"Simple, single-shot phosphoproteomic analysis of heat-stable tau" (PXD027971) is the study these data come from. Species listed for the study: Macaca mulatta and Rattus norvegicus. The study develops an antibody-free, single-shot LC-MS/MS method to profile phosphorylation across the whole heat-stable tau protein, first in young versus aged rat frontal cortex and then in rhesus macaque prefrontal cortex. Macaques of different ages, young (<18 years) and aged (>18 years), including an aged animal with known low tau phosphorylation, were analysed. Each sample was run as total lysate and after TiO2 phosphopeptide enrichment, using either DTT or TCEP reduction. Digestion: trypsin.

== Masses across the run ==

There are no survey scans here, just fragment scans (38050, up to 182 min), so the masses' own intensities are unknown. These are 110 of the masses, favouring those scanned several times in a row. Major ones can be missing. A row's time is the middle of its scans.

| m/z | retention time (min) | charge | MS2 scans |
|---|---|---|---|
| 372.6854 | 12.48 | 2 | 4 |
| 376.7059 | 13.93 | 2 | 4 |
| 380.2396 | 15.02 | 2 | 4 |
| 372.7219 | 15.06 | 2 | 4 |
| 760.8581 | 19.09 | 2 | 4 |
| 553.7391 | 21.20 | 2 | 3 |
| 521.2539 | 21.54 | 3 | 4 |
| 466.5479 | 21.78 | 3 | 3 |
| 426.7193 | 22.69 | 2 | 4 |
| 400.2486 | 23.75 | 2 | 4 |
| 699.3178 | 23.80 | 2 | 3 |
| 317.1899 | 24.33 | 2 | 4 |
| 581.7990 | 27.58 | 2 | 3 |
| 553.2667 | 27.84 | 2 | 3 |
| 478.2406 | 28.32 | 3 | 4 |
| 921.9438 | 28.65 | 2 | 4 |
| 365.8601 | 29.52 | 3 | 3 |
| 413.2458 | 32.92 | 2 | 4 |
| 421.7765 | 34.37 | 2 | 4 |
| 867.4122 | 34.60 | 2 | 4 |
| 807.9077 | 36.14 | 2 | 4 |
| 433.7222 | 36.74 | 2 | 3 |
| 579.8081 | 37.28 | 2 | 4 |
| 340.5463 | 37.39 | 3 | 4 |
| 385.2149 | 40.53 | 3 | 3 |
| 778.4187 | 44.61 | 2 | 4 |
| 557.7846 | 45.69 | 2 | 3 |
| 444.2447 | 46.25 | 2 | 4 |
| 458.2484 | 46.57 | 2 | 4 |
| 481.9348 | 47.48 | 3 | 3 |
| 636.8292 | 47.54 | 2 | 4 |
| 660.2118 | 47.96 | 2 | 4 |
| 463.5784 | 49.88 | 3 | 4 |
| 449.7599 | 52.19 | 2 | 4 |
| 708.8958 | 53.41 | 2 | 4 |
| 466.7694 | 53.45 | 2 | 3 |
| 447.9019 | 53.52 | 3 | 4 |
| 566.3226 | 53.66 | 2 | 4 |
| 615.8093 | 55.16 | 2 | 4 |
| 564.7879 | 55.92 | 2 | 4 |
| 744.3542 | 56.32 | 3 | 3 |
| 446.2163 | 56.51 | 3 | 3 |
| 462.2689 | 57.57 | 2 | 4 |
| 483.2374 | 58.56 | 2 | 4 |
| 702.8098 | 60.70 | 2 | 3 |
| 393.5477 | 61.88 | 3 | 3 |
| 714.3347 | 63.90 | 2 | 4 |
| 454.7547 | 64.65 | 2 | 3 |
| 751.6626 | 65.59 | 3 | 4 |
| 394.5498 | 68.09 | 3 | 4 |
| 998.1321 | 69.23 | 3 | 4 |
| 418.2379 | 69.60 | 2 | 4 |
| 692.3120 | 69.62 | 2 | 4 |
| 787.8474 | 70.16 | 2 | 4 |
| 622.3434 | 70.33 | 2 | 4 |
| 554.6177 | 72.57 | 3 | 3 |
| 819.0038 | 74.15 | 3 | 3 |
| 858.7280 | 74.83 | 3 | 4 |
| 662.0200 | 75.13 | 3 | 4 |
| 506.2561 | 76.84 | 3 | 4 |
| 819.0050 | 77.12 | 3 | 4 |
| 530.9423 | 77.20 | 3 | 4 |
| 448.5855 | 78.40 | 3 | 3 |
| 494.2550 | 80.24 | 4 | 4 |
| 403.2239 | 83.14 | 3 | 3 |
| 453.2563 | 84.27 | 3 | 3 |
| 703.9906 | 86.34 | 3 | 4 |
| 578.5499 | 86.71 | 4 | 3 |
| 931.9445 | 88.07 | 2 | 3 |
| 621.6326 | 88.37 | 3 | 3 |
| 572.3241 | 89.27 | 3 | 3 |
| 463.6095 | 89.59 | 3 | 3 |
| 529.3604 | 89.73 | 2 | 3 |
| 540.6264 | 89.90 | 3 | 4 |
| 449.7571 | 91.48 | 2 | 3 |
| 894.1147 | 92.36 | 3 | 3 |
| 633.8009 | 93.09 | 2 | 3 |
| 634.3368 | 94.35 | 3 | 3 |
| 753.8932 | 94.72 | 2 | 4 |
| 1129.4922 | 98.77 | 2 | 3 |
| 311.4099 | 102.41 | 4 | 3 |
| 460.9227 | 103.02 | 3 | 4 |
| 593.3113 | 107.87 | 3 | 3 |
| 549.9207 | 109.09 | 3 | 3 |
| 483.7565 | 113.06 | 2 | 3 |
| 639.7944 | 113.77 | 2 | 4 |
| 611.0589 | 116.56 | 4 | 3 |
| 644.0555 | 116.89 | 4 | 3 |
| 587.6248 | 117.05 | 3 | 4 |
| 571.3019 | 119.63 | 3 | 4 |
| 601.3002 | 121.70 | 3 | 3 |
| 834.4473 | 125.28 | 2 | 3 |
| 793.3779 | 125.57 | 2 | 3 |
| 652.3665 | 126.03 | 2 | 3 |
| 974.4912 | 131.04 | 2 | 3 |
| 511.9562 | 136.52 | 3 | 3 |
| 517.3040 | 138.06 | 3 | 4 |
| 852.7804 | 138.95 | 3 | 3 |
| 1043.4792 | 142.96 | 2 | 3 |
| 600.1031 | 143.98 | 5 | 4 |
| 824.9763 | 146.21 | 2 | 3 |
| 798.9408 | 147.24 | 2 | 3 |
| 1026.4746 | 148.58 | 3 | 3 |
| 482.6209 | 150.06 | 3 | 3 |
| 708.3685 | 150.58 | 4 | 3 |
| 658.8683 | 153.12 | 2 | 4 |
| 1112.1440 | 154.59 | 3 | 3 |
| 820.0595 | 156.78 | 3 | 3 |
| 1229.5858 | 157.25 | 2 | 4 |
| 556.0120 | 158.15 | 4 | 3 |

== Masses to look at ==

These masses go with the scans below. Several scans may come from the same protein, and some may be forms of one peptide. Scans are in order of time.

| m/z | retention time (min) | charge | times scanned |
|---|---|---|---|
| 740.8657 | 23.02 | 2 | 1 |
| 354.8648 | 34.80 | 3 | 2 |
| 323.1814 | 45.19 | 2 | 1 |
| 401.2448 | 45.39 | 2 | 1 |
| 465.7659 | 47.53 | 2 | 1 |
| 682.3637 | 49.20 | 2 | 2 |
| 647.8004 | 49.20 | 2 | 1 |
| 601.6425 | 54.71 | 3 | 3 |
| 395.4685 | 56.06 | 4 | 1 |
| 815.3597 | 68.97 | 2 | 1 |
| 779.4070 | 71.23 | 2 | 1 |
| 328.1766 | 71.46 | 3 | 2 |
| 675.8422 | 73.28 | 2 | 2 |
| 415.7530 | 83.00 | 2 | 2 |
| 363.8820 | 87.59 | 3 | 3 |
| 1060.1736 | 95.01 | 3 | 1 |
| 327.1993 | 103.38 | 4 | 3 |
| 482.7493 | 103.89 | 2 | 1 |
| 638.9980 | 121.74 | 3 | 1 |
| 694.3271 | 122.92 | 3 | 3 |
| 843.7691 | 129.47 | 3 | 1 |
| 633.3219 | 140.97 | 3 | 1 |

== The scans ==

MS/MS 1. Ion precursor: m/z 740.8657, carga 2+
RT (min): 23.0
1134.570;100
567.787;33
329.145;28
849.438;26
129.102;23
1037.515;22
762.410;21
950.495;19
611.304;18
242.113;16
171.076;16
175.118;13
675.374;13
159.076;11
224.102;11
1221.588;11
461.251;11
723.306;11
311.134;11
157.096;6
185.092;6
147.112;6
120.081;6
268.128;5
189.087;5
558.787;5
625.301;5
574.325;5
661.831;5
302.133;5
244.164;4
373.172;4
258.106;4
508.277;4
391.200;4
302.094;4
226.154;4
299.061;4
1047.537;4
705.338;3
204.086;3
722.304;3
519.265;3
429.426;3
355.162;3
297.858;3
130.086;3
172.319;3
What each peak is: 147.112 (y(1)+ +K); 244.164 (y(2)+ +P); 574.325 (y(5)+ +SSR); 675.374 (y(6)+ +T); 762.410 (y(7)+ +S); 849.438 (y(8)+ +S); 950.495 (y(9)+ +T); 1037.515 (y(10)+ +S); 519.265 (y(10)++); 1134.570 (y(11)+ +P); 567.787 (y(11)++); 1221.588 (y(12)+ +S); 611.304 (y(12)++); 661.831 (y(13)++ +T); 705.338 (y(14)++ +S); 159.076 (b(2)+ +AS); 129.102 (y(1)-H2O+); 130.086 (y(1)-NH3+); 226.154 (y(2)-H2O+); 558.787 (y(11)-H2O++); 242.113 (b(3)-H2O+); 329.145 (b(4)-H2O+); 157.096 (internal SP-CO); 171.076 (internal ST-H2O); 185.092 (internal SP); 189.087 (internal ST); 373.172 (internal STSP)
Assignment: ASTSPSTSSTSSRPK
Chance of being right: 99%
From: Phosphatase and actin regulator (PHACTR2, F7GEF0)

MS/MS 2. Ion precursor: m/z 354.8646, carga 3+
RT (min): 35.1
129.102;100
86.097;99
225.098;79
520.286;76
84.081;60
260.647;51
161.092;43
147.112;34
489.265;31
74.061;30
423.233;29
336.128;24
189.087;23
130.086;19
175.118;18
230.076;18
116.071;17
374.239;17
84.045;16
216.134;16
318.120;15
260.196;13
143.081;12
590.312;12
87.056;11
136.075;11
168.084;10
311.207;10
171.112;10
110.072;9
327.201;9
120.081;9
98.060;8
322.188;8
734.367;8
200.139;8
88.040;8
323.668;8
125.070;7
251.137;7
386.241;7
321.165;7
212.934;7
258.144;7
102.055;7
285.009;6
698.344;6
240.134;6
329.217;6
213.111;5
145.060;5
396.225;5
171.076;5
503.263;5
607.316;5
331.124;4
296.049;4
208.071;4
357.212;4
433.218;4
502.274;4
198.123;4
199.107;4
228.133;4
What each peak is: 147.112 (y(1)+ +K); 74.061 (y(1)++); 260.196 (y(2)+ +I); 374.239 (y(3)+ +N); 489.265 (y(4)+ +D); 590.312 (y(5)+ +T); 734.367 (y(7)+ +GS); 216.134 (b(2)+ +SK); 329.217 (b(3)+ +I); 386.241 (b(4)+ +G); 129.102 (y(1)-H2O+); 130.086 (y(1)-NH3+); 357.212 (y(3)-NH3+); 198.123 (b(2)-H2O+); 199.107 (b(2)-NH3+); 311.207 (b(3)-H2O+); 228.133 (b(5)-H2O++); 240.134 (internal IGS-H2O); 258.144 (internal IGS); 331.124 (internal TDN); 84.081 (immonium K-NH3); 86.097 (immonium L/I); 87.056 (immonium N); 88.040 (immonium D)
Assignment: SKIGSTDNIK
Chance of being right: 99%
From: Microtubule-associated protein (EGK_04746, G7N8T0)

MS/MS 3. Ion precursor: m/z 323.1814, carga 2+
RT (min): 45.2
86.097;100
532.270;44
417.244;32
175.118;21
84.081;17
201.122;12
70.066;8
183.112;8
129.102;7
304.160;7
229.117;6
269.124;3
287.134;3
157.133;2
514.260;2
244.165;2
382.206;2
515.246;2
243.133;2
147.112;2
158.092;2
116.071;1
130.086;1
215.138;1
What each peak is: 147.112 (y(1)+ +K); 532.270 (y(6)+); 201.122 (b(2)+ +IS); 129.102 (y(1)-H2O+); 130.086 (y(1)-NH3+); 514.260 (y(6)-H2O+); 515.246 (y(6)-NH3+); 183.112 (b(2)-H2O+); 70.066 (immonium P); 84.081 (immonium K-NH3); 86.097 (immonium L/I)
Assignment: ISGPGSK
Chance of being right: 60%
From: RCG29918, isoform CRA_b (rCG_29918, A6ILL9, Rattus norvegicus), if the peptide is right

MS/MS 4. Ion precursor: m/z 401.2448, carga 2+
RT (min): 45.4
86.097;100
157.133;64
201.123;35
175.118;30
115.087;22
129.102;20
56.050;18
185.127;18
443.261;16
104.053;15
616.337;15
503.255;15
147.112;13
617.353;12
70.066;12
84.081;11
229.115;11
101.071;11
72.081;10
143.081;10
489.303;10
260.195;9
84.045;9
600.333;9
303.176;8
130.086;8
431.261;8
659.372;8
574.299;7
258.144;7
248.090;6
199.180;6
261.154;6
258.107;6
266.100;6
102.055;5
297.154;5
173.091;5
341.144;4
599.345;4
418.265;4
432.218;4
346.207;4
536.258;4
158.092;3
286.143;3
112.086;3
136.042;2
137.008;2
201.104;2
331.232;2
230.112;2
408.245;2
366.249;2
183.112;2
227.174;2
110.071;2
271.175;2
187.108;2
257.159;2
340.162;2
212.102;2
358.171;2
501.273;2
What each peak is: 147.112 (y(1)+ +K); 260.195 (y(2)+ +L); 331.232 (y(3)+ +A); 418.265 (y(4)+ +S); 489.303 (y(5)+ +A); 617.353 (y(6)+ +Q); 185.127 (b(2)+ +AL); 129.102 (y(1)-H2O+); 130.086 (y(1)-NH3+); 201.123 (y(4)-NH3++); 599.345 (y(6)-H2O+); 600.333 (y(6)-NH3+); 157.133 (a(2)+); 212.102 (internal ASA-H2O); 230.112 (internal ASA); 358.171 (internal QASA); 84.045 (immonium Q-NH3); 84.081 (immonium K-NH3); 86.097 (immonium L/I); 101.071 (immonium Q)
Assignment: ALQASALK
Chance of being right: 95%
From: Fructose-bisphosphate aldolase (ALDOA, F6SYK0)

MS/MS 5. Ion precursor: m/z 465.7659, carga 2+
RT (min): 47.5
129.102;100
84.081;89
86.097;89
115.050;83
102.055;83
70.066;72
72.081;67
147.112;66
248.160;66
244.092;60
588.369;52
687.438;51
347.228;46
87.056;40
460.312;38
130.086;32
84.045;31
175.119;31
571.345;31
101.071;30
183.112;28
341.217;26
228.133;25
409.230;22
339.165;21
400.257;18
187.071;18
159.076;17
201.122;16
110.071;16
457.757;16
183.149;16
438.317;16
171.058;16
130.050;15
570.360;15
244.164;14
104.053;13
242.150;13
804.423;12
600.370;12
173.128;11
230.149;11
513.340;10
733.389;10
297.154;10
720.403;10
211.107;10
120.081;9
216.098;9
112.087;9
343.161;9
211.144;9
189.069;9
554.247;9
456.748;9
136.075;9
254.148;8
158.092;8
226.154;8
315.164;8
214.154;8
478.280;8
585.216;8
What each peak is: 147.112 (y(1)+ +K); 248.160 (y(2)+ +T); 347.228 (y(3)+ +V); 460.312 (y(4)+ +I); 588.369 (y(5)+ +Q); 687.438 (y(6)+ +V); 115.050 (b(2)+ +GG); 244.092 (b(3)+ +Q[+0.9840]); 343.161 (b(4)+ +V); 129.102 (y(1)-H2O+); 130.086 (y(1)-NH3+); 230.149 (y(2)-H2O+); 570.360 (y(5)-H2O+); 571.345 (y(5)-NH3+); 87.056 (a(2)+); 216.098 (a(3)+); 315.164 (a(4)+); 159.076 (internal GQ[+0.9840]-CO); 173.128 (internal VT-CO); 183.112 (internal VT-H2O); 187.071 (internal GQ[+0.9840]); 201.122 (internal VT); 214.154 (internal QI-CO); 228.133 (internal VQ); 242.150 (internal QI); 341.217 (internal VQI); 72.081 (immonium V); 84.045 (immonium Q-NH3); 84.081 (immonium K-NH3); 86.097 (immonium L/I); 101.071 (immonium Q)
Assignment: GGQ[+0.9840]VQIVTK
Chance of being right: 99%
From: Microtubule-associated protein (EGK_04746, G7N8T0)

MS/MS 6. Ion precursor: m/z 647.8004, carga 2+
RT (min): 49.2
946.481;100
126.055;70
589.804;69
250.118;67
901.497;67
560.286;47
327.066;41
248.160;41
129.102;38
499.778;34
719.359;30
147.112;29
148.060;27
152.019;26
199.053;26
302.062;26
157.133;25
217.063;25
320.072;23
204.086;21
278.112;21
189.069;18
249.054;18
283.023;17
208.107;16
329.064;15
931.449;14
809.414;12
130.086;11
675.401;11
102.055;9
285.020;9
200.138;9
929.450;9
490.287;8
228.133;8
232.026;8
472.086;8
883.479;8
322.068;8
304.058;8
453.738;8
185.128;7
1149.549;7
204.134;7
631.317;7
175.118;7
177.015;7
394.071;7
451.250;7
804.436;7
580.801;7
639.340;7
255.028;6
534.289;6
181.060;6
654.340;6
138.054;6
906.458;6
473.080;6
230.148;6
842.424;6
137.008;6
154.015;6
What each peak is: 147.112 (y(1)+ +K); 248.160 (y(2)+ +T); 490.287 (y(4)+ +LE); 675.401 (y(6)+ +GK); 804.436 (y(7)+ +E); 901.497 (y(8)+ +P); 451.250 (y(8)++); 499.778 (y(9)++ +P); 129.102 (y(1)-H2O+); 130.086 (y(1)-NH3+); 230.148 (y(2)-H2O+); 883.479 (y(8)-H2O+); 534.289 (y(10)-H3PO4++); 102.055 (a(1)+)
Assignment: [+42.0106]-SS[+79.9663]PPEGKLETK
Chance of being right: 95%
From: Death-associated protein 1 (Dap, Q9QX67, Rattus norvegicus)

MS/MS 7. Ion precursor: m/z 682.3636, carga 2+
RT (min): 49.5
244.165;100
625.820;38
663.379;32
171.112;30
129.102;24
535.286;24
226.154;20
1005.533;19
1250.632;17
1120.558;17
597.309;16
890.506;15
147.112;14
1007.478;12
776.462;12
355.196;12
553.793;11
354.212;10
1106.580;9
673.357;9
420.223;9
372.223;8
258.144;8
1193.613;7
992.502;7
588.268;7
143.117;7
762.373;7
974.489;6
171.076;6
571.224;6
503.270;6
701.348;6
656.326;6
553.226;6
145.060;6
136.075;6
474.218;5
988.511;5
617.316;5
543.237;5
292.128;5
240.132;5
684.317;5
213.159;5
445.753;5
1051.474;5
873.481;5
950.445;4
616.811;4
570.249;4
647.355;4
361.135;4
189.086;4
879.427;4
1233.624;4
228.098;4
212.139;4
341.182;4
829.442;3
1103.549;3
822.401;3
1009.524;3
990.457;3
What each peak is: 147.112 (y(1)+ +K); 244.165 (y(2)+ +P); 372.223 (y(3)+ +Q); 535.286 (y(4)+ +Y); 663.379 (y(5)+ +K); 776.462 (y(6)+ +I); 890.506 (y(7)+ +N); 445.753 (y(7)++); 1005.533 (y(8)+ +D); 503.270 (y(8)++); 1106.580 (y(9)+ +T); 553.793 (y(9)++); 1193.613 (y(10)+ +S); 597.309 (y(10)++); 1250.632 (y(11)+ +G); 625.820 (y(11)++); 171.112 (b(2)+ +IG); 258.144 (b(3)+ +S); 474.218 (b(5)+ +TD); 701.348 (b(7)+ +NI); 829.442 (b(8)+ +K); 992.502 (b(9)+ +Y); 1120.558 (b(10)+ +Q); 129.102 (y(1)-H2O+); 226.154 (y(2)-H2O+); 354.212 (y(3)-H2O+); 355.196 (y(3)-NH3+); 873.481 (y(7)-NH3+); 988.511 (y(8)-NH3+); 616.811 (y(11)-H2O++); 240.132 (b(3)-H2O+); 341.182 (b(4)-H2O+); 570.249 (b(6)-H2O+); 684.317 (b(7)-NH3+); 974.489 (b(9)-H2O+); 143.117 (a(2)+); 673.357 (parent-H2O++); 145.060 (internal GS); 171.076 (internal ST-H2O); 189.086 (internal ST); 292.128 (internal YQ); 361.135 (internal GSTD); 420.223 (internal KYQ); 136.075 (immonium Y); 617.316 (y(11)-H2O++ isotope)
Assignment: IGSTDNIKYQPK
Chance of being right: 99%
From: Microtubule-associated protein (EGK_04746, G7N8T0)

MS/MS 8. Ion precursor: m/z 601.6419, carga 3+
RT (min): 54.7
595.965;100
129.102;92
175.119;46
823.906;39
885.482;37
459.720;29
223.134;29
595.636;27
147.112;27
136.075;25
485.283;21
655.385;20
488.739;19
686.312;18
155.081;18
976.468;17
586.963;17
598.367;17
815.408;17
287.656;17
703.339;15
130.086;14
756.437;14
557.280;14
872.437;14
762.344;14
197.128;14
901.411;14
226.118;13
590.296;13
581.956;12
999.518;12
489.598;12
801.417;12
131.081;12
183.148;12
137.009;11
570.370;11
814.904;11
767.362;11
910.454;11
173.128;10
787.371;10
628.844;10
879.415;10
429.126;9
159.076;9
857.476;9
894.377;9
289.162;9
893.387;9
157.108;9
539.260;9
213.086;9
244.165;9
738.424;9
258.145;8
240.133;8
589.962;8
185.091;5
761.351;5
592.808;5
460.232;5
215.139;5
What each peak is: 175.119 (y(1)+ +R); 223.134 (y(3)++ +NR); 287.656 (y(4)++ +E); 703.339 (y(5)+ +E); 459.720 (y(7)++ +NT); 767.362 (y(13)++); 823.906 (y(14)++ +L); 485.283 (b(4)+); 598.367 (b(5)+ +I); 655.385 (b(6)+ +G); 756.437 (b(7)+ +T); 885.482 (b(8)+ +E); 999.518 (b(9)+ +N); 814.904 (b(14)++); 157.108 (y(1)-H2O+); 557.280 (y(4)-NH3+); 686.312 (y(5)-NH3+); 787.371 (y(6)-NH3+); 901.411 (y(7)-NH3+); 738.424 (b(7)-H2O+); 570.370 (a(5)+); 857.476 (a(8)+); 595.636 (parent-H2O+++); 595.965 (parent-NH3+++); 131.081 (internal GT-CO); 159.076 (internal GT); 240.133 (internal SIG-H2O); 258.145 (internal SIG); 815.408 (b(14)++ isotope)
Assignment: RLQSIGTENTEENRR
Chance of being right: 99%
From: Fructose-bisphosphate aldolase (ALDOA, F6SYK0)

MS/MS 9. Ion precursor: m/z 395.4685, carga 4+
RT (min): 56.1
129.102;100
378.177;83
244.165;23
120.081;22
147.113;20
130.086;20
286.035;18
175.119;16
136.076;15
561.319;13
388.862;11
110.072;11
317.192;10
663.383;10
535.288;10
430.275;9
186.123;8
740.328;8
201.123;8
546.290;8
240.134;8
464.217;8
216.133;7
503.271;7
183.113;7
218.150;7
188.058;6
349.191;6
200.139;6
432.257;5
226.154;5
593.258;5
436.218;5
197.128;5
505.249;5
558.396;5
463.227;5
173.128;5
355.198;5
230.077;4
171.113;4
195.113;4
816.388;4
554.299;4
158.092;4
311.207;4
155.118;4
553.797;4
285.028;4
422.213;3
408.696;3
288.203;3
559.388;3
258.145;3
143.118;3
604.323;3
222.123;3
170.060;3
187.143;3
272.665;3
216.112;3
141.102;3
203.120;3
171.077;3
Relative to scan 7, this peptide measures about 215.13 Da heavier. The peaks in common include that scan's y(1)+, y(2)+, y(4)+, y(5)+, y(8)++ and y(9)++.
What each peak is: 147.113 (y(1)+ +K); 244.165 (y(2)+ +P); 535.288 (y(4)+ +YQ); 663.383 (y(5)+ +K); 503.271 (y(8)++ +DNI); 553.797 (y(9)++ +T); 216.133 (b(2)+ +SK); 604.323 (b(11)++); 129.102 (y(1)-H2O+); 130.086 (y(1)-NH3+); 226.154 (y(2)-H2O+); 355.198 (y(3)-NH3+); 311.207 (b(3)-H2O+); 136.076 (immonium Y); 554.299 (y(9)++ isotope)
Assignment: SKIGSTDNIKYQPK
Chance of being right: 99%
From: Microtubule-associated protein (EGK_04746, G7N8T0)
Probably co-isolated: EKGKFEDMAK (3+, m/z 394.87): 218.150 (y(2)+); 258.145 (b(2)+); 349.191 (y(3)+); 464.217 (y(4)+); 593.258 (y(5)+); 740.328 (y(6)+)

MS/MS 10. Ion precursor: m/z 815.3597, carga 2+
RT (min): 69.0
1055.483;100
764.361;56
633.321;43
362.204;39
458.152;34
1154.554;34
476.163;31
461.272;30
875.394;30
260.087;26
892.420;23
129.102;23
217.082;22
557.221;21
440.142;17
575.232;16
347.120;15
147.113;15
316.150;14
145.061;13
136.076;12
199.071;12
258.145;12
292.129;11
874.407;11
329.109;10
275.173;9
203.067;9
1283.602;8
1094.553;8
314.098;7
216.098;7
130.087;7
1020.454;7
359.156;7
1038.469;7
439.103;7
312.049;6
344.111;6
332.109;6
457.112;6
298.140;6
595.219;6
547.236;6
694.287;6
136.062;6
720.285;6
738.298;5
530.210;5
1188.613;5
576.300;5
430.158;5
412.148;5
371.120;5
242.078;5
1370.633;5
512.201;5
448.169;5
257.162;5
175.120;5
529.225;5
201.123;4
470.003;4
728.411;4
What each peak is: 147.113 (y(1)+ +K); 275.173 (y(2)+ +Q); 362.204 (y(3)+ +S); 461.272 (y(4)+ +V); 576.300 (y(5)+ +D); 633.321 (y(6)+ +G); 764.361 (y(7)+ +M); 892.420 (y(8)+ +Q); 1055.483 (y(9)+ +Y); 1154.554 (y(10)+ +V); 1283.602 (y(11)+ +E); 1370.633 (y(12)+ +S); 145.061 (b(2)+ +SG); 260.087 (b(3)+ +D); 347.120 (b(4)+ +S); 476.163 (b(5)+ +E); 575.232 (b(6)+ +V); 738.298 (b(7)+ +Y); 129.102 (y(1)-H2O+); 130.087 (y(1)-NH3+); 257.162 (y(2)-H2O+); 258.145 (y(2)-NH3+); 874.407 (y(8)-H2O+); 875.394 (y(8)-NH3+); 242.078 (b(3)-H2O+); 329.109 (b(4)-H2O+); 458.152 (b(5)-H2O+); 557.221 (b(6)-H2O+); 720.285 (b(7)-H2O+); 448.169 (a(5)+); 547.236 (a(6)+); 199.071 (internal SE-H2O); 203.067 (internal DS); 216.098 (internal SQ); 217.082 (internal SE); 292.129 (internal YQ); 298.140 (internal SEV-H2O); 314.098 (internal DSE-H2O); 316.150 (internal SEV); 332.109 (internal DSE); 359.156 (internal GDVS); 136.076 (immonium Y)
Assignment: SGDSEVYQMGDVSQK
Chance of being right: 99%
From: Single-stranded DNA-binding protein (EGK_14212, A0A8J8Y2U4)

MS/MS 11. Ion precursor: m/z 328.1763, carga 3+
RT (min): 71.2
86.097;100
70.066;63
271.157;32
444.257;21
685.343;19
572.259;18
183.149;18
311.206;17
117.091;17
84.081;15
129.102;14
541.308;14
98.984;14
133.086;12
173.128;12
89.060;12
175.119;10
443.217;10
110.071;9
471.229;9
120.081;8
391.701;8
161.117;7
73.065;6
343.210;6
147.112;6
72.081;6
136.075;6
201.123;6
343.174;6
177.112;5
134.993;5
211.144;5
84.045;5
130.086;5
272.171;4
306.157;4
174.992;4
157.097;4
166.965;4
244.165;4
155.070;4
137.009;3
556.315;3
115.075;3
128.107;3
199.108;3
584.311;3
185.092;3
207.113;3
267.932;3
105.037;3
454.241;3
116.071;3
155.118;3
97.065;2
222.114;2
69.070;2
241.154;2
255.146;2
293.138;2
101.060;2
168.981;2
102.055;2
What each peak is: 175.119 (y(1)+ +R); 306.157 (y(2)+ +M); 443.217 (y(3)+ +H); 222.114 (y(3)++); 572.259 (y(4)+ +E); 685.343 (y(5)+ +L); 343.174 (y(5)++); 391.701 (y(6)++ +P); 201.123 (b(2)+ +LS); 173.128 (a(2)+); 157.097 (internal SP-CO); 183.149 (internal PL-CO); 185.092 (internal SP); 211.144 (internal PL); 70.066 (immonium P); 84.045 (immonium E-H2O); 86.097 (immonium L/I); 102.055 (immonium E); 110.071 (immonium H)
Assignment: LSPLEHMR
Chance of being right: 99%
From: Rho GTPase-activating protein 44 (EGK_08215, G7NIT6)

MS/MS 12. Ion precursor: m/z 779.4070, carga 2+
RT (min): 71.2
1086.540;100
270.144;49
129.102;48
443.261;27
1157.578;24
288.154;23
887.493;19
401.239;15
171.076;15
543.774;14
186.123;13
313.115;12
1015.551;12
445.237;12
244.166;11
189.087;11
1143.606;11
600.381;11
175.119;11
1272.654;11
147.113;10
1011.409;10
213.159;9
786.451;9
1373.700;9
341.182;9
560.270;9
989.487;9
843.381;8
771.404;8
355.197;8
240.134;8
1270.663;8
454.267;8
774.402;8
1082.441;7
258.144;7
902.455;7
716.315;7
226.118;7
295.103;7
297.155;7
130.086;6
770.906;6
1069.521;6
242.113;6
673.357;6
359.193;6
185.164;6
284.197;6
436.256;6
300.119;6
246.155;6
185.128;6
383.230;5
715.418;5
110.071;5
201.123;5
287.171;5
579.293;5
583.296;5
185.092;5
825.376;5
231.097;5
What each peak is: 147.113 (y(1)+ +K); 244.166 (y(2)+ +P); 445.237 (y(4)+ +SN); 560.270 (y(5)+ +D); 673.357 (y(6)+ +L); 774.402 (y(7)+ +T); 902.455 (y(8)+ +Q); 989.487 (y(9)+ +S); 1086.540 (y(10)+ +P); 543.774 (y(10)++); 1157.578 (y(11)+ +A); 579.293 (y(11)++); 1270.663 (y(12)+ +L); 189.087 (b(2)+ +ST); 288.154 (b(3)+ +V); 401.239 (b(4)+ +L); 129.102 (y(1)-H2O+); 130.086 (y(1)-NH3+); 341.182 (y(3)-NH3+); 1069.521 (y(10)-NH3+); 171.076 (b(2)-H2O+); 270.144 (b(3)-H2O+); 383.230 (b(4)-H2O+); 454.267 (b(5)-H2O+); 185.092 (internal PS); 185.128 (internal LA); 185.164 (internal VL-CO); 201.123 (internal TV); 213.159 (internal VL); 284.197 (internal VLA)
Assignment: STVLAPSQTLDSNPK
Chance of being right: 99%
From: Thymocyte expressed, positive selection associated 1 (TESPA1, F7FPM2)
Probably co-isolated: GKTEQQTADQLLAR (2+, m/z 779.92): 175.119 (y(1)+); 186.123 (b(2)+); 246.155 (y(2)+); 287.171 (b(3)+); 600.381 (y(5)+); 786.451 (y(7)+); 887.493 (y(8)+); 1015.551 (y(9)+); 1143.606 (y(10)+); 1272.654 (y(11)+); 1373.700 (y(12)+)

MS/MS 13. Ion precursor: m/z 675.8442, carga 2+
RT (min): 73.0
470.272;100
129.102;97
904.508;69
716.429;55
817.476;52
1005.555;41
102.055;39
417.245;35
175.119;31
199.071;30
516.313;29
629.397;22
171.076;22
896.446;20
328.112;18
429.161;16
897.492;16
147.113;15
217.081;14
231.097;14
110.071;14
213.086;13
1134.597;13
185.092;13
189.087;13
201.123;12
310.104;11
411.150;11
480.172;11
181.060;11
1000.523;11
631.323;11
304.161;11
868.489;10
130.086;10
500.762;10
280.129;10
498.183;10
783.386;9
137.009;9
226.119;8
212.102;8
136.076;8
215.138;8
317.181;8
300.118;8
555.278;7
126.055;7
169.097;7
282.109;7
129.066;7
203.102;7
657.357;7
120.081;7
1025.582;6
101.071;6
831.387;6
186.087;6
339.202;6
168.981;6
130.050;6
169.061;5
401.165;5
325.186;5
What each peak is: 175.119 (y(1)+ +R); 304.161 (y(2)+ +E); 417.245 (y(3)+ +L); 516.313 (y(4)+ +V); 629.397 (y(5)+ +L); 716.429 (y(6)+ +S); 817.476 (y(7)+ +T); 904.508 (y(8)+ +S); 1005.555 (y(9)+ +T); 1134.597 (y(10)+ +E); 217.081 (b(2)+ +ES); 199.071 (b(2)-H2O+); 328.112 (b(3)-H2O+); 429.161 (b(4)-H2O+); 102.055 (a(1)+); 189.087 (a(2)+); 201.123 (internal SL); 203.102 (internal ET-CO); 213.086 (internal ET-H2O); 231.097 (internal ET)
Assignment: ESETSTSLVLER
Chance of being right: 99%
From: Single-stranded DNA-binding protein (EGK_14212, A0A8J8Y2U4)

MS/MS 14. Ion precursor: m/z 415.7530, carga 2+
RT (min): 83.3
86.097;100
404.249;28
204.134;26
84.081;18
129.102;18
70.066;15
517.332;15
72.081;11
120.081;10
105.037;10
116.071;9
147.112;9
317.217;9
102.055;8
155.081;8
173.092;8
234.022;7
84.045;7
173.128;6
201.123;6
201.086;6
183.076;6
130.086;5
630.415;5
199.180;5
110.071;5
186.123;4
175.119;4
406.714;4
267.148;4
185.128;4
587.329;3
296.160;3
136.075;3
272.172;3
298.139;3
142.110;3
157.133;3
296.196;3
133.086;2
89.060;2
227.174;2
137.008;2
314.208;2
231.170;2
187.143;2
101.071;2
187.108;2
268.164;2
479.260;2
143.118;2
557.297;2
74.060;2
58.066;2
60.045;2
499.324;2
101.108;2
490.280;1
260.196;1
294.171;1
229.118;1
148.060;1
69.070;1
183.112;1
What each peak is: 147.112 (y(1)+ +K); 204.134 (y(2)+ +G); 317.217 (y(3)+ +I); 404.249 (y(4)+ +S); 517.332 (y(5)+ +L); 630.415 (y(6)+ +L); 201.086 (b(2)+ +EA); 129.102 (y(1)-H2O+); 130.086 (y(1)-NH3+); 186.123 (y(2)-H2O+); 187.108 (y(2)-NH3+); 499.324 (y(5)-H2O+); 183.076 (b(2)-H2O+); 296.160 (b(3)-H2O+); 102.055 (a(1)+); 173.092 (a(2)+); 157.133 (internal AL-CO); 173.128 (internal LS-CO); 183.112 (internal LS-H2O); 185.128 (internal AL); 199.180 (internal LL-CO); 201.123 (internal LS); 227.174 (internal LL); 296.196 (internal LLS-H2O); 314.208 (internal LLS); 60.045 (immonium S); 84.045 (immonium E-H2O); 84.081 (immonium K-NH3); 86.097 (immonium L/I); 101.108 (immonium K)
Assignment: EALLSIGK
Chance of being right: 99%
From: Protein FAM136A (FAM136A, H9G0Y4)

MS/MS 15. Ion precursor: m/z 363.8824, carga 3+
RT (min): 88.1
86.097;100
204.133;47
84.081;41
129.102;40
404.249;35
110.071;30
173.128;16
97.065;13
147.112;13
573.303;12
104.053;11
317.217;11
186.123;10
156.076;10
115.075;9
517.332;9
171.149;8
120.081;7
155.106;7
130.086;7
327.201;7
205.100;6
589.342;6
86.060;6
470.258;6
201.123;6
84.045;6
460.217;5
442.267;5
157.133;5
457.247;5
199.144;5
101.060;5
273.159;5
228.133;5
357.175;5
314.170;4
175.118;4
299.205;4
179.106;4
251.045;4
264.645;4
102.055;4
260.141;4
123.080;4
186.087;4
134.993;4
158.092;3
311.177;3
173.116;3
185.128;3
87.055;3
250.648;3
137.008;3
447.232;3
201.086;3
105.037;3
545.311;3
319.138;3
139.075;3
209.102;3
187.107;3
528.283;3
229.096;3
Against scan 14, this peptide measures about 259.13 Da heavier. The peaks in common include scan 14's y(1)+, y(2)+, y(3)+, y(4)+ and y(5)+. Moved by the same mass: that scan's b(2)+ to 460.217 (b(4)+ here).
What each peak is: 147.112 (y(1)+ +K); 204.133 (y(2)+ +G); 317.217 (y(3)+ +I); 404.249 (y(4)+ +S); 517.332 (y(5)+ +L); 260.141 (b(2)+ +MK); 460.217 (b(4)+ +EA); 573.303 (b(5)+ +L); 129.102 (y(1)-H2O+); 130.086 (y(1)-NH3+); 186.123 (y(2)-H2O+); 187.107 (y(2)-NH3+); 299.205 (y(3)-H2O+); 545.311 (a(5)+); 157.133 (internal AL-CO); 173.128 (internal LS-CO); 185.128 (internal AL); 201.086 (internal EA); 201.123 (internal LS); 314.170 (internal EAL); 442.267 (internal KEAL); 84.045 (immonium E-H2O); 84.081 (immonium K-NH3); 86.097 (immonium L/I); 102.055 (immonium E); 104.053 (immonium M)
Assignment: MKEALLSIGK
Chance of being right: 99%
From: Protein FAM136A (FAM136A, H9G0Y4)

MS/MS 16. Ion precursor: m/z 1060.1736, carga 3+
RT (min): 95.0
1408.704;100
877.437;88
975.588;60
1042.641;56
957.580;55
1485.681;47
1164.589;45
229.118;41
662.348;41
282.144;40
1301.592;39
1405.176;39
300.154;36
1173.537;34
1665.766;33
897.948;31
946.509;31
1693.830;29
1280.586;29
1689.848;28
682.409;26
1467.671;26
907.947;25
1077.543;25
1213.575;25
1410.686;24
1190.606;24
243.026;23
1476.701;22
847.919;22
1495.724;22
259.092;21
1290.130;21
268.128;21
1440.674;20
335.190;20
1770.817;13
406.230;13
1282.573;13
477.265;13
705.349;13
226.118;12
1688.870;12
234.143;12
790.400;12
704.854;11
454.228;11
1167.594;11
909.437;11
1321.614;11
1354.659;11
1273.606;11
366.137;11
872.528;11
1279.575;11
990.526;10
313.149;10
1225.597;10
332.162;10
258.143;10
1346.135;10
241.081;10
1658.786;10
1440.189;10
What each peak is: 234.143 (y(2)+ +SK); 335.190 (y(3)+ +T); 406.230 (y(4)+ +A); 477.265 (y(5)+ +A); 662.348 (y(7)+ +GQ); 790.400 (y(8)+ +Q); 877.437 (y(9)+ +S); 990.526 (y(10)+ +L); 1077.543 (y(11)+ +S); 1164.589 (y(12)+ +S); 1408.704 (y(14)+ +PF); 704.854 (y(14)++); 1495.724 (y(15)+ +S); 1693.830 (y(17)+ +PT); 1167.594 (y(23)++); 1440.189 (y(28)++); 229.118 (b(2)+ +EV); 300.154 (b(3)+ +A); 1173.537 (b(11)+); 1301.592 (b(12)+ +Q); 1485.681 (b(14)+ +PS); 1770.817 (b(17)+ +PTS); 282.144 (b(3)-H2O+); 454.228 (b(5)-H2O+); 1467.671 (b(14)-H2O+); 1665.766 (b(16)-H2O+); 1273.606 (a(12)+); 226.118 (internal QP); 241.081 (internal EE-H2O); 259.092 (internal EE); 313.149 (internal QPS); 332.162 (internal SPF)
Assignment: EVAATEEDATRQPSPTSPFSSLSQGQAATSK
Chance of being right: 99%
From: LIM domain only protein 7 isoform 2 (LMO7, H9FUD1)

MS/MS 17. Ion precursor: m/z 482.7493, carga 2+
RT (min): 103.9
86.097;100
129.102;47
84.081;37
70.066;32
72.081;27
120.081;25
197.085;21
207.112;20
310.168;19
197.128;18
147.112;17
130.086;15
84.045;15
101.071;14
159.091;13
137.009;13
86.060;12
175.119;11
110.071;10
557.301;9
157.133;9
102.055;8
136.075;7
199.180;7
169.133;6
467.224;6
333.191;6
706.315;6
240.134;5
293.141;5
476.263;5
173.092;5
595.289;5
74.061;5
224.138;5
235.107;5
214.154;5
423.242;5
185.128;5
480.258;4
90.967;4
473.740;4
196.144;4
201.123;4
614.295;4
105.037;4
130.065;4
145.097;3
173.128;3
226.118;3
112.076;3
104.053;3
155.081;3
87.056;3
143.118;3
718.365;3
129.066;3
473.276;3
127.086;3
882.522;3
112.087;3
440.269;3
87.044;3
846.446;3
What each peak is: 147.112 (y(1)+ +K); 333.191 (y(2)+ +W); 480.258 (y(3)+ +F); 595.289 (y(4)+ +D); 129.102 (y(1)-H2O+); 130.086 (y(1)-NH3+); 706.315 (y(5)-NH3+); 224.138 (b(2)-H2O+); 467.224 (b(4)-H2O+); 614.295 (b(5)-H2O+); 101.071 (a(1)+); 214.154 (a(2)+); 473.740 (parent-H2O++); 84.045 (immonium Q-NH3); 84.081 (immonium K-NH3); 86.097 (immonium L/I); 120.081 (immonium F); 159.091 (immonium W)
Assignment: QLQDFWK
Chance of being right: 98%
From: Sorting nexin family member 21 (SNX21, F7DXI2)

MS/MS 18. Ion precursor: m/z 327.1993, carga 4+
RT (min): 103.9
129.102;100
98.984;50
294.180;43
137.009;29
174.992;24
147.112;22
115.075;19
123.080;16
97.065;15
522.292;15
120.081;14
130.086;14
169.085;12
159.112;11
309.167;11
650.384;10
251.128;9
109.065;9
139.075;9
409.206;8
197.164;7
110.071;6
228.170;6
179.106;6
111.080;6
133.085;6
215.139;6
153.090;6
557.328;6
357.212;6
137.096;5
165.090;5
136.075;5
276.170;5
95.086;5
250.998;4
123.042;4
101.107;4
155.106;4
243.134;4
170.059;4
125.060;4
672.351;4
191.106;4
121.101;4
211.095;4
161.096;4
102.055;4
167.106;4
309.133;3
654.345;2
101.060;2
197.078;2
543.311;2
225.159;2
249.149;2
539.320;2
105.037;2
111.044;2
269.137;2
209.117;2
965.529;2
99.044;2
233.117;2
What each peak is: 147.112 (y(1)+ +K); 294.180 (y(2)+ +F); 409.206 (y(3)+ +D); 522.292 (y(4)+ +L); 650.384 (y(5)+ +K); 965.529 (y(8)+ +ESV); 228.170 (b(2)+ +VK); 557.328 (b(5)+ +IES); 129.102 (y(1)-H2O+); 130.086 (y(1)-NH3+); 276.170 (y(2)-H2O+); 539.320 (b(5)-H2O+); 357.212 (internal KLD); 101.107 (immonium K); 102.055 (immonium E); 120.081 (immonium F)
Assignment: VKIESVKLDFK
Chance of being right: 99%
From: Microtubule-associated protein (EGK_04746, G7N8T0)

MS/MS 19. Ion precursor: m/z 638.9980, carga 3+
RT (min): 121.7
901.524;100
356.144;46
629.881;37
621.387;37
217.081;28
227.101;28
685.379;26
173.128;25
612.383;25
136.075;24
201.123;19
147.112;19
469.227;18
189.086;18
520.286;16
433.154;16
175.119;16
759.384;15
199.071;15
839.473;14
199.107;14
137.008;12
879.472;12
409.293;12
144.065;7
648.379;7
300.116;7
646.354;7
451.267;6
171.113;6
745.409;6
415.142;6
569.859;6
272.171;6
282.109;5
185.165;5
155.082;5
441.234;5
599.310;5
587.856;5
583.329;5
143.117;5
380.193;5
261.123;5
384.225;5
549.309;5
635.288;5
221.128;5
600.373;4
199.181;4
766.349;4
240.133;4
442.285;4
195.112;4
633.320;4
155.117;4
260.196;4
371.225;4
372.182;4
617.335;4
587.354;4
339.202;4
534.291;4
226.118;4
What each peak is: 175.119 (y(1)+ +R); 520.286 (y(4)+ +PFT); 648.379 (y(5)+ +K); 901.524 (y(8)+ +PGV); 451.267 (y(8)++); 685.379 (y(12)++); 217.081 (b(2)+ +DT); 433.154 (b(4)+ +TD); 199.071 (b(2)-H2O+); 300.116 (b(3)-H2O+); 415.142 (b(4)-H2O+); 189.086 (a(2)+); 633.320 (parent-NH3+++); 356.144 (internal PEE); 469.227 (internal LPEE)
Assignment: DTTDLPEELPGVKPFTR
Chance of being right: 90%
From: Methylmalonyl-CoA mutase, mitochondrial (MMUT, A0A1D5Q5J8)

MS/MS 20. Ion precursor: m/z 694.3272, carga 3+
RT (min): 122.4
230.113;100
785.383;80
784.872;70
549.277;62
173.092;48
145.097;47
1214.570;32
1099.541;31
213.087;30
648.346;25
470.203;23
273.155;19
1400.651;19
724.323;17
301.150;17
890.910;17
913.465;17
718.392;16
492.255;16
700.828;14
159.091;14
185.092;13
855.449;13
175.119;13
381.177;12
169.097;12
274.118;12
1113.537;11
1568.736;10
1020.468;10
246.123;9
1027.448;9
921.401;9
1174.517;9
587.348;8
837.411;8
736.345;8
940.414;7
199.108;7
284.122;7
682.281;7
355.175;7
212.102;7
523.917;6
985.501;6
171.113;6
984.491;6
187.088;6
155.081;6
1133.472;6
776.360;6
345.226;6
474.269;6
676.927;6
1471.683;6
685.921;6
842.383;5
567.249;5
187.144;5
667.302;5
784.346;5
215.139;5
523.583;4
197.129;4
What each peak is: 175.119 (y(1)+ +R); 492.255 (y(4)+ +PGY); 549.277 (y(5)+ +G); 648.346 (y(6)+ +V); 913.465 (y(8)+ +QH); 1099.541 (y(9)+ +W); 1214.570 (y(10)+ +D); 1400.651 (y(11)+ +W); 700.828 (y(11)++); 1471.683 (y(12)+ +A); 736.345 (y(12)++); 1568.736 (y(13)+ +P); 784.872 (y(13)++); 842.383 (y(14)++ +D); 890.910 (y(15)++ +P); 173.092 (b(2)+ +TA); 230.113 (b(3)+ +G); 301.150 (b(4)+ +A); 776.360 (y(13)-NH3++); 155.081 (b(2)-H2O+); 212.102 (b(3)-H2O+); 145.097 (a(2)+); 273.155 (a(4)+); 169.097 (internal AP); 185.092 (internal PD-CO); 213.087 (internal PD); 284.122 (internal APD); 355.175 (internal PAW); 381.177 (internal APDP); 470.203 (internal DPAW); 682.281 (internal PDPAWD); 159.091 (immonium W)
Assignment: TAGAPDPAWDWQHVGPGYR
Chance of being right: 99%
From: Nucleolar protein 3 (NOL3, F6UJ43)

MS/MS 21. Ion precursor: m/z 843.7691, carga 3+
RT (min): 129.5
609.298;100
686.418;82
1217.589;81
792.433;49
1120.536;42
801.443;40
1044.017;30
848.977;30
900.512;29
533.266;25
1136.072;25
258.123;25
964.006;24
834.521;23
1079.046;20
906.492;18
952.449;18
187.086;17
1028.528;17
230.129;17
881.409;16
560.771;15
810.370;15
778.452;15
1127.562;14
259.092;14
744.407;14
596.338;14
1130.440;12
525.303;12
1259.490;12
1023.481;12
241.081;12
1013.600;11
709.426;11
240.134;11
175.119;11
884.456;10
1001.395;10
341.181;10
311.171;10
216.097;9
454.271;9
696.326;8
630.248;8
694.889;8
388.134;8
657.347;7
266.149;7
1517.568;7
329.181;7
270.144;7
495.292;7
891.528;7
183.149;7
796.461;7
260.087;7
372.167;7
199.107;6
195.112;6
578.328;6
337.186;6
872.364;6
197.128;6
What each peak is: 175.119 (y(1)+ +R); 533.266 (y(5)+); 696.326 (y(6)+ +Y); 810.370 (y(7)+ +N); 881.409 (y(8)+ +A); 952.449 (y(9)+ +A); 1023.481 (y(10)+ +A); 1120.536 (y(11)+ +P); 560.771 (y(11)++); 1217.589 (y(12)+ +P); 609.298 (y(12)++); 199.107 (b(2)+ +TP); 270.144 (b(3)+ +A); 341.181 (b(4)+ +A); 525.303 (b(6)+ +LA); 596.338 (b(7)+ +A); 709.426 (b(8)+ +L); 796.461 (b(9)+ +S); 578.328 (b(7)-H2O+); 891.528 (b(10)-H2O+); 240.134 (internal PAA); 266.149 (internal PPA); 311.171 (internal PAAA); 337.186 (internal PPAA); 495.292 (internal PAALAA)
Assignment: TPAALAALSLTGSGTPPAAANYPSSSR
Chance of being right: 99%
From: Serine/arginine repetitive matrix 2 (SRRM2, A0A1D5RIX1)

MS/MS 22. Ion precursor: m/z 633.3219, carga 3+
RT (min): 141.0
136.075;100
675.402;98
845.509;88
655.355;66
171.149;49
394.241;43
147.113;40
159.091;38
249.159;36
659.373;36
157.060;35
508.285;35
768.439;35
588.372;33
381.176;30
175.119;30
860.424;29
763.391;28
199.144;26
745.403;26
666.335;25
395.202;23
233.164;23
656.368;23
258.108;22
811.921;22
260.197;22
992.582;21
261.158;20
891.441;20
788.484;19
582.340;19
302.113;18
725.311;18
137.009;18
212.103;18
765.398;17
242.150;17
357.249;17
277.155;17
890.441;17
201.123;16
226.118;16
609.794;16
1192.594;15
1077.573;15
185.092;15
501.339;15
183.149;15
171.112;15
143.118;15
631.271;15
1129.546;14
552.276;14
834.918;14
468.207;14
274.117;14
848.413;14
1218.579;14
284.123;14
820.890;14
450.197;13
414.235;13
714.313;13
What each peak is: 147.113 (y(1)+ +K); 260.197 (y(2)+ +L); 501.339 (y(4)+ +LQ); 588.372 (y(5)+ +S); 675.402 (y(6)+ +S); 788.484 (y(7)+ +L); 845.509 (y(8)+ +G); 992.582 (y(9)+ +F); 763.391 (y(14)++); 811.921 (y(15)++ +P); 157.060 (b(2)-H2O+); 258.108 (b(3)-H2O+); 725.311 (b(8)-H2O+); 284.123 (internal PGE); 381.176 (internal PPGE); 468.207 (internal PPGES); 631.271 (internal PPGESY); 136.075 (immonium Y)
Assignment: SSTPPGESYFGLSSLQLK
Chance of being right: 99%
From: Serine/arginine repetitive matrix 2 (SRRM2, A0A1D5RIX1)
Probably co-isolated: LKTKPADDEMLFIYGR (3+, m/z 633.00): 175.119 (y(1)+); 395.202 (y(3)+); 508.285 (y(4)+); 655.355 (y(5)+); 768.439 (y(6)+); 1129.546 (b(10)+)

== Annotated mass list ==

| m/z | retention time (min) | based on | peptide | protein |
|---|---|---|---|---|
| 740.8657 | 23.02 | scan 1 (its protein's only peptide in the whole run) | ASTSPSTSSTSSRPK | PHACTR2 (rests on one peptide) |
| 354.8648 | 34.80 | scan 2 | SKIGSTDNIK | Microtubule-associated protein (G7N8T0) |
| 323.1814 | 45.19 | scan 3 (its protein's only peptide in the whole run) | ISGPGSK (uncertain) | RCG29918, isoform CRA_b (A6ILL9), if the peptide is right (rests on one peptide) |
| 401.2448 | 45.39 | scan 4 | ALQASALK | ALDOA |
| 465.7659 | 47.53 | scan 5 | GGQ[+0.9840]VQIVTK | Microtubule-associated protein (G7N8T0) |
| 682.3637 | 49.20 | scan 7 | IGSTDNIKYQPK | Microtubule-associated protein (G7N8T0) |
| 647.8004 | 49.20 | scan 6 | [+42.0106]-SS[+79.9663]PPEGKLETK | Dap |
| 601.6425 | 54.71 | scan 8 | RLQSIGTENTEENRR | ALDOA |
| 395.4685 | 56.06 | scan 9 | SKIGSTDNIKYQPK | Microtubule-associated protein (G7N8T0) |
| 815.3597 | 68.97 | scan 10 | SGDSEVYQMGDVSQK | Single-stranded DNA-binding protein (A0A8J8Y2U4) |
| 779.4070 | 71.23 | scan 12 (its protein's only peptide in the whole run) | STVLAPSQTLDSNPK | TESPA1 (rests on one peptide) |
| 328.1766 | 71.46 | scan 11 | LSPLEHMR | Rho GTPase-activating protein 44 (G7NIT6) |
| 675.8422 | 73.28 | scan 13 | ESETSTSLVLER | Single-stranded DNA-binding protein (A0A8J8Y2U4) |
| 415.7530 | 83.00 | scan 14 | EALLSIGK | FAM136A |
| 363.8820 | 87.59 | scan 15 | MKEALLSIGK | FAM136A |
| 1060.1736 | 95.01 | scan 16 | EVAATEEDATRQPSPTSPFSSLSQGQAATSK | LMO7 |
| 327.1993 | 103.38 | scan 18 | VKIESVKLDFK | Microtubule-associated protein (G7N8T0) |
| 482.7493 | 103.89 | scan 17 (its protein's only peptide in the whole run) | QLQDFWK | SNX21 (rests on one peptide) |
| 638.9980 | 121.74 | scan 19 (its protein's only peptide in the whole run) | DTTDLPEELPGVKPFTR | MMUT (rests on one peptide) |
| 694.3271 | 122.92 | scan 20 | TAGAPDPAWDWQHVGPGYR | NOL3 |
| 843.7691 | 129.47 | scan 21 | TPAALAALSLTGSGTPPAAANYPSSSR | SRRM2 |
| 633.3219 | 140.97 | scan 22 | SSTPPGESYFGLSSLQLK | SRRM2 |

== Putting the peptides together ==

- Scans 2, 5, 7, 9 and 18: 5 peptides of Microtubule-associated protein (EGK_04746, G7N8T0). These scans cover residues 1675-1697 and 1723-1733 of its 1827 residues.
- Scans 4 and 8: 2 peptides of Fructose-bisphosphate aldolase (ALDOA, F6SYK0). These scans cover residues 97-111 and 359-366 of its 418 residues.
- Scans 10 and 13: 2 peptides of Single-stranded DNA-binding protein (EGK_14212, A0A8J8Y2U4). These scans cover residues 17-28 and 67-81 of its 148 residues.
- Scans 14 and 15: 2 peptides of Protein FAM136A (FAM136A, H9G0Y4). These scans cover residues 129-138 of its 138 residues.
- Scans 21 and 22: 2 peptides of Serine/arginine repetitive matrix 2 (SRRM2, A0A1D5RIX1). These scans cover residues 1041-1058 and 2302-2328 of its 2752 residues.